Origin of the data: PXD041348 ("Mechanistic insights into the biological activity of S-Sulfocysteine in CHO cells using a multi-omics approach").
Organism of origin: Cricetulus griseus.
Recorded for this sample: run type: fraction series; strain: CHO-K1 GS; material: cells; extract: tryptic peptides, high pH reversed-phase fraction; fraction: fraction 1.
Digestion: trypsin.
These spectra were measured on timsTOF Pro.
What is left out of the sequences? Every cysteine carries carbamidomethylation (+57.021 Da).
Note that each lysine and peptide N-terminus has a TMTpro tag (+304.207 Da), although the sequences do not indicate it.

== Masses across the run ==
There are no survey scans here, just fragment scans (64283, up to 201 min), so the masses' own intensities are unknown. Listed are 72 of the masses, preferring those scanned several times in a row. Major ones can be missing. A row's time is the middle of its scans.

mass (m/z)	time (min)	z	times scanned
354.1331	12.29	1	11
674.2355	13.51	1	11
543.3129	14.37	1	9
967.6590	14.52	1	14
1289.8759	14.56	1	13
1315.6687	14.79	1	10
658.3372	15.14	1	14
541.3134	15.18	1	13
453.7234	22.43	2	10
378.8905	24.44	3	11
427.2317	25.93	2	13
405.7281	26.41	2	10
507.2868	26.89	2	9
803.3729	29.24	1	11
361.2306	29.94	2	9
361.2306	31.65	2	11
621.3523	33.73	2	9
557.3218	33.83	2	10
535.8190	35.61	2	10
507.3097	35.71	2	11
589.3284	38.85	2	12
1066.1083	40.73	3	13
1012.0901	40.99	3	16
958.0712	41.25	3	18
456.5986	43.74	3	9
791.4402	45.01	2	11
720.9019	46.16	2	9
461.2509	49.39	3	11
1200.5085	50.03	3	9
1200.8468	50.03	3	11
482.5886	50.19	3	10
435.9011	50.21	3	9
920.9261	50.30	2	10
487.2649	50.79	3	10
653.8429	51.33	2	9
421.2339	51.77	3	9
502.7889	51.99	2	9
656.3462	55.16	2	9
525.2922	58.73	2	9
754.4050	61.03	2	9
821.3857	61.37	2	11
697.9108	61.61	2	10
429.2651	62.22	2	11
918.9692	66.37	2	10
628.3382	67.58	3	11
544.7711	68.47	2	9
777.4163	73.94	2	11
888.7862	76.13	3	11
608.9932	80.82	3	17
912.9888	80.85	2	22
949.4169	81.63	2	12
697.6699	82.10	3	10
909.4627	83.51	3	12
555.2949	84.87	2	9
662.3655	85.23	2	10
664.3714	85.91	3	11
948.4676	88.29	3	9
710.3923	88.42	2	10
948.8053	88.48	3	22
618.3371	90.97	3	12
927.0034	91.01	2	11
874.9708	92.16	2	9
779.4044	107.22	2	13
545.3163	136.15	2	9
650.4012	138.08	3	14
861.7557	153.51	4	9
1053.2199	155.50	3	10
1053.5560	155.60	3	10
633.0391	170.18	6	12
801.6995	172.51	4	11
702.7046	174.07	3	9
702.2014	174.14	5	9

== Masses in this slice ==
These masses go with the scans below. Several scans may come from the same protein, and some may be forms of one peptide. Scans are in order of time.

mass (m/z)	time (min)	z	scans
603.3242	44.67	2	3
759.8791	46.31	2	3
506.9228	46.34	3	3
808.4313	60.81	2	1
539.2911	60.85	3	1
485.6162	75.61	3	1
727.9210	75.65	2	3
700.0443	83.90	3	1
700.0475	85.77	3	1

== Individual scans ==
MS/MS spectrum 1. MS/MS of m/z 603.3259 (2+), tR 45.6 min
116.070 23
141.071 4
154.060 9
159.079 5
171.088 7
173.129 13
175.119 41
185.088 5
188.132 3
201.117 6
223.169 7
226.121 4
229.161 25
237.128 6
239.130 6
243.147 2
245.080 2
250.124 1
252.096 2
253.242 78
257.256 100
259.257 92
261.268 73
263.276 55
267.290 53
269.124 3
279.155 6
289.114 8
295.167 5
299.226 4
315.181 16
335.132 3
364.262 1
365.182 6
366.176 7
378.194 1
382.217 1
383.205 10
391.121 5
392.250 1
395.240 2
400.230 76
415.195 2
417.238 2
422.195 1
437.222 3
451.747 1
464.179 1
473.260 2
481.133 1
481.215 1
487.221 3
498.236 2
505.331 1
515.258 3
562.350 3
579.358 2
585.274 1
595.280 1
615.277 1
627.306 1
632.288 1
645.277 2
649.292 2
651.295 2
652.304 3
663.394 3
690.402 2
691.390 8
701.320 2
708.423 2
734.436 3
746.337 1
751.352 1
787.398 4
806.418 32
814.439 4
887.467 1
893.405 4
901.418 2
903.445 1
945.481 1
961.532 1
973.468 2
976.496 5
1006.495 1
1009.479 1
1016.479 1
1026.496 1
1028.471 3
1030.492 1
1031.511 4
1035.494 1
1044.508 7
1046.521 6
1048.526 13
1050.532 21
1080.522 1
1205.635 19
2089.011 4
Interpretation: SLGEDPQR - 99%
Source protein: GTP cyclohydrolase 1 (Gch1, G3H7B8)
Ion assignments: 175.119 (y1); 382.217 (y3-18); 383.205 (y3-17); 392.250 (b1); 400.230 (y3); 498.236 (y4-17); 505.331 (b2); 515.258 (y4); 562.350 (b3); 691.390 (b4); 701.320 (y6); 806.418 (b5)

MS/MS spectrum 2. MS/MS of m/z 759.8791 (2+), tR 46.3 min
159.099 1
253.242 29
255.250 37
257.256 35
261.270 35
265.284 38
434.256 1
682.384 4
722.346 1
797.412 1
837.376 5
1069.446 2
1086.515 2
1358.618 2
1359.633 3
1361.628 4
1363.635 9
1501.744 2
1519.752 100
Interpretation: ECGADCAK - 90%
Source protein: N-acetylneuraminate-9-phosphate synthase (I79_006290, G3H7F9)
Ion assignments: 434.256 (b1); 682.384 (y3); 722.346 (b4); 797.412 (y4); 837.376 (b5)

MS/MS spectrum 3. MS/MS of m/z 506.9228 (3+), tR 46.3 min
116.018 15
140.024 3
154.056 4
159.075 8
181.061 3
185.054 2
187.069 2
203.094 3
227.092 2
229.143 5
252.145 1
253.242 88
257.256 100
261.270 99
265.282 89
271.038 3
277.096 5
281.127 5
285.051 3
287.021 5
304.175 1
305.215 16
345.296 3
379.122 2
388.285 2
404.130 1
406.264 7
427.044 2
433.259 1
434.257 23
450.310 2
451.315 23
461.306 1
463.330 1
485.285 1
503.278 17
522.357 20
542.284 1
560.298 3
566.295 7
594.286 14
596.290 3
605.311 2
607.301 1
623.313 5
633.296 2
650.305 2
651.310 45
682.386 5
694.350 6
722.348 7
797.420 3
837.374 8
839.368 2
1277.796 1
The same neutral mass as scan 2, in a different charge state and at about the same time. Recurring here: that scan's b1, b4, b5, y3 and y4.
Interpretation: ECGADCAK - 99%
Source protein: N-acetylneuraminate-9-phosphate synthase (I79_006290, G3H7F9)
Ion assignments: 305.215 (tag ion); 406.264 (a1); 434.257 (b1); 451.315 (y1); 522.357 (y2); 566.295 (a2); 594.286 (b2); 623.313 (a3); 633.296 (b3-18); 651.310 (b3); 682.386 (y3); 694.350 (a4); 722.348 (b4); 797.420 (y4); 837.374 (b5)

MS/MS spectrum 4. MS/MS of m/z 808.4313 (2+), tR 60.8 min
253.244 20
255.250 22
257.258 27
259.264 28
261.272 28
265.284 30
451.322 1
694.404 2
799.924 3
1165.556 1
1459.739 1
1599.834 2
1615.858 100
Interpretation: QDCTLNEK - 90%
Source protein: Phytanoyl-CoA dioxygenase, peroxisomal (Phyh, G3GVQ7)
Ion assignments: 451.322 (y1); 694.404 (y3); 799.924 (precursor-17^2); 1165.556 (b7); 1615.858 (precursor)

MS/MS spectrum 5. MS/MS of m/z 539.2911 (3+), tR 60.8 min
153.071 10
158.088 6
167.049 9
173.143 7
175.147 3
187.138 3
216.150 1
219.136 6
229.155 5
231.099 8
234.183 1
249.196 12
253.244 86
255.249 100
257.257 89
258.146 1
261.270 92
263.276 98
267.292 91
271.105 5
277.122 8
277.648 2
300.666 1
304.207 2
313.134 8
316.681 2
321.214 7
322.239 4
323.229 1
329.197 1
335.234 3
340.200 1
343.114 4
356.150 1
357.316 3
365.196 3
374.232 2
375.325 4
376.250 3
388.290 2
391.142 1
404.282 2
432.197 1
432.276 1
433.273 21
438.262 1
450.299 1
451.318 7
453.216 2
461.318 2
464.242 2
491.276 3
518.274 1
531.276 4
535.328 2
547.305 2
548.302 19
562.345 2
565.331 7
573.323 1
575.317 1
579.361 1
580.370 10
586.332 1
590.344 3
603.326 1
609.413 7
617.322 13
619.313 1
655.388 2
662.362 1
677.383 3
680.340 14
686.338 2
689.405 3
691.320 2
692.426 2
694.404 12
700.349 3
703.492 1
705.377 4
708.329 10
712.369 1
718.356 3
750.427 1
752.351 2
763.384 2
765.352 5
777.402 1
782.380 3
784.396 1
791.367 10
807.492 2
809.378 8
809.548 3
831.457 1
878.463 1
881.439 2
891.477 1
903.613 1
Interpretation: QDCTLNEK - 90%
Source protein: Phytanoyl-CoA dioxygenase, peroxisomal (Phyh, G3GVQ7)
Ion assignments: 433.273 (b1); 451.318 (y1); 531.276 (b2-17); 548.302 (b2); 562.345 (y2-18); 580.370 (y2); 677.383 (y3-17); 680.340 (a3); 694.404 (y3); 708.329 (b3); 791.367 (b4-18); 807.492 (y4); 809.378 (b4)

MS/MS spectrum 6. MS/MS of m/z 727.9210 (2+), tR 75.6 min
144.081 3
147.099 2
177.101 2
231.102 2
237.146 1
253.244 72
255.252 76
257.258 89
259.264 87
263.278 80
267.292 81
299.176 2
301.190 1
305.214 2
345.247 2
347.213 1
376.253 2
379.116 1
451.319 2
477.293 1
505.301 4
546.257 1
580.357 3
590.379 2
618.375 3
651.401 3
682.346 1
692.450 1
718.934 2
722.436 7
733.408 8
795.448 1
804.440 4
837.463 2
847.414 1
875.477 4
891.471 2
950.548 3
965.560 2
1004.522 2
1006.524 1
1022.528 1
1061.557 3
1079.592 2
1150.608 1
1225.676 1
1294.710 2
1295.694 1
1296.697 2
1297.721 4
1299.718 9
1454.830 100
Interpretation: AELDAAEK - 90%
Source protein: Aspartyl/asparaginyl beta-hydroxylase (Asph, A0A8C2MVD9)
Ion assignments: 305.214 (tag ion); 376.253 (b1); 451.319 (y1); 477.293 (a2); 505.301 (b2); 580.357 (y2); 590.379 (a3); 618.375 (b3); 651.401 (y3); 722.436 (y4); 733.408 (b4); 804.440 (b5); 837.463 (y5); 875.477 (b6); 950.548 (y6); 1004.522 (b7); 1079.592 (y7); 1454.830 (precursor)

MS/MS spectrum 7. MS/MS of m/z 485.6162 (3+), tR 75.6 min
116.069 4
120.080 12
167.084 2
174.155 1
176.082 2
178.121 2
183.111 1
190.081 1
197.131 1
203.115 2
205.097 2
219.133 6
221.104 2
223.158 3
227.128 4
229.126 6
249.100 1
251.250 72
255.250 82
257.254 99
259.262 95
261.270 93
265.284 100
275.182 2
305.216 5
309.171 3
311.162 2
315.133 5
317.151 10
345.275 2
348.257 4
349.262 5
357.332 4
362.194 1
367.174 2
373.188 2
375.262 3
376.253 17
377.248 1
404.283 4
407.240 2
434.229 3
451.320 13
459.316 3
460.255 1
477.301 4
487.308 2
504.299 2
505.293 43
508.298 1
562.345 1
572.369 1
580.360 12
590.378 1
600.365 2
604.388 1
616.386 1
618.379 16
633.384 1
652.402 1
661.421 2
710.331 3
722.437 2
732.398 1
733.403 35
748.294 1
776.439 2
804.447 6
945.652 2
The same neutral mass as scan 6, in a different charge state and at about the same time. The peaks in common include scan 6's b1, b2, b3, b4, b5, y1, y2 and y4.
Interpretation: AELDAAEK - 99%
Source protein: Aspartyl/asparaginyl beta-hydroxylase (Asph, A0A8C2MVD9)
Ion assignments: 305.216 (tag ion); 348.257 (a1); 376.253 (b1); 451.320 (y1); 477.301 (a2); 505.293 (b2); 562.345 (y2-18); 580.360 (y2); 590.378 (a3); 600.365 (b3-18); 618.379 (b3); 633.384 (y3-18); 722.437 (y4); 733.403 (b4); 804.447 (b5)

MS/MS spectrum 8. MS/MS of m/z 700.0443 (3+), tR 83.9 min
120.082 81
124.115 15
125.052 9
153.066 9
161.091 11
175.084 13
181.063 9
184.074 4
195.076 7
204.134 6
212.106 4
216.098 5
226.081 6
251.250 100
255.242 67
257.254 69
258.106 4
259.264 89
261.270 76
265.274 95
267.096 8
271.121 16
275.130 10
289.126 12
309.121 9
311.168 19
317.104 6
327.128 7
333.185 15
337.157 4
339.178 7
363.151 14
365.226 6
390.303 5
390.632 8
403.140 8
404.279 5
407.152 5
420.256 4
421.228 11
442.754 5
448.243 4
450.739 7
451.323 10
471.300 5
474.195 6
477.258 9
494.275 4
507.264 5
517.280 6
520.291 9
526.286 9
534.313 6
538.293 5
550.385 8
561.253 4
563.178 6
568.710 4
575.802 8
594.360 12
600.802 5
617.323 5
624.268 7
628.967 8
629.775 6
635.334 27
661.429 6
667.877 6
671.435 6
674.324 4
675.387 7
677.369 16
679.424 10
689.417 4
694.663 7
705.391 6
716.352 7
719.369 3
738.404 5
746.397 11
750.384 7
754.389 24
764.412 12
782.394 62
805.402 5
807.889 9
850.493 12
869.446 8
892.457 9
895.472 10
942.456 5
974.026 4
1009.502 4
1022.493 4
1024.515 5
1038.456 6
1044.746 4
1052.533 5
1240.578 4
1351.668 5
Interpretation: VN[Deamidated]GTSQENIGNEVK - 60% or anything else - 40%
Source protein: Phytanoyl-CoA dioxygenase, peroxisomal (Phyh, G3GVQ7), if the peptide is right
Ion assignments: 404.279 (b1); 451.323 (y1); 550.385 (y2); 661.429 (y3-18); 667.877 (y9^2); 677.369 (b4); 679.424 (y3); 746.397 (b5-18); 764.412 (b5); 850.493 (y5); 892.457 (b6)

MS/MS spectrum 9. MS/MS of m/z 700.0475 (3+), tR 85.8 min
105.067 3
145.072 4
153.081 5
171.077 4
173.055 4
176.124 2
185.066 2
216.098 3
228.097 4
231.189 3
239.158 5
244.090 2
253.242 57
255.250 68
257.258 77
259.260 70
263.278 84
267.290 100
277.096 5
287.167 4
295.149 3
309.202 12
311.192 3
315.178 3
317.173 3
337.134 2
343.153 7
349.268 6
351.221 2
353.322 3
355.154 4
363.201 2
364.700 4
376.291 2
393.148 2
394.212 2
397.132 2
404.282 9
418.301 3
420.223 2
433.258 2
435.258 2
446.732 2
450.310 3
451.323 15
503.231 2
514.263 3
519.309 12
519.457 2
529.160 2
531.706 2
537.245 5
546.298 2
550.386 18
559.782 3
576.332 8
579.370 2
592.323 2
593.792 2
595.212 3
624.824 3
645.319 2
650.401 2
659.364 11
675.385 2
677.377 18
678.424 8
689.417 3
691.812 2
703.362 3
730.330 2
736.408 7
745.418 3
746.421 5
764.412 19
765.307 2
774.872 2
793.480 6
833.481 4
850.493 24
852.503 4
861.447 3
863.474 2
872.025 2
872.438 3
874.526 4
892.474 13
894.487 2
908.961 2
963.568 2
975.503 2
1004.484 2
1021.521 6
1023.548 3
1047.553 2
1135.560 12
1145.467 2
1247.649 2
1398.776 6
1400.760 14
Interpretation: VN[Deamidated]GTSQENIGNEVK - 99%
Source protein: Phytanoyl-CoA dioxygenase, peroxisomal (Phyh, G3GVQ7)
Ion assignments: 376.291 (a1); 404.282 (b1); 451.323 (y1); 519.309 (b2); 550.386 (y2); 576.332 (b3); 659.364 (b4-18); 677.377 (b4); 764.412 (b5); 793.480 (y4); 833.481 (y5-17); 850.493 (y5); 892.474 (b6); 963.568 (y6); 1004.484 (b7-17); 1021.521 (b7); 1135.560 (b8)

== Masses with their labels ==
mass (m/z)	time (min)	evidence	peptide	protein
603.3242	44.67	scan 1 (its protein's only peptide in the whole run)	SLGEDPQR	Gch1 (rests on one peptide)
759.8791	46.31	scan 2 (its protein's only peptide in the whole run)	ECGADCAK	N-acetylneuraminate-9-phosphate synthase (G3H7F9) (rests on one peptide)
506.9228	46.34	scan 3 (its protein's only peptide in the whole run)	ECGADCAK	N-acetylneuraminate-9-phosphate synthase (G3H7F9) (rests on one peptide)
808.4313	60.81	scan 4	QDCTLNEK	Phyh
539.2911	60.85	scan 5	QDCTLNEK	Phyh
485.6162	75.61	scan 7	AELDAAEK	Asph
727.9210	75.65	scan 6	AELDAAEK	Asph
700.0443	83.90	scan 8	VN[Deamidated]GTSQENIGNEVK (uncertain)	Phyh, if the peptide is right
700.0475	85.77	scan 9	VN[Deamidated]GTSQENIGNEVK	Phyh

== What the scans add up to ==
- Scans 4, 5 and 9: 2 peptides of Phytanoyl-CoA dioxygenase, peroxisomal (Phyh, G3GVQ7). These scans cover residues 109-116 and 292-305 of its 338 residues. Scan 8 may belong here too.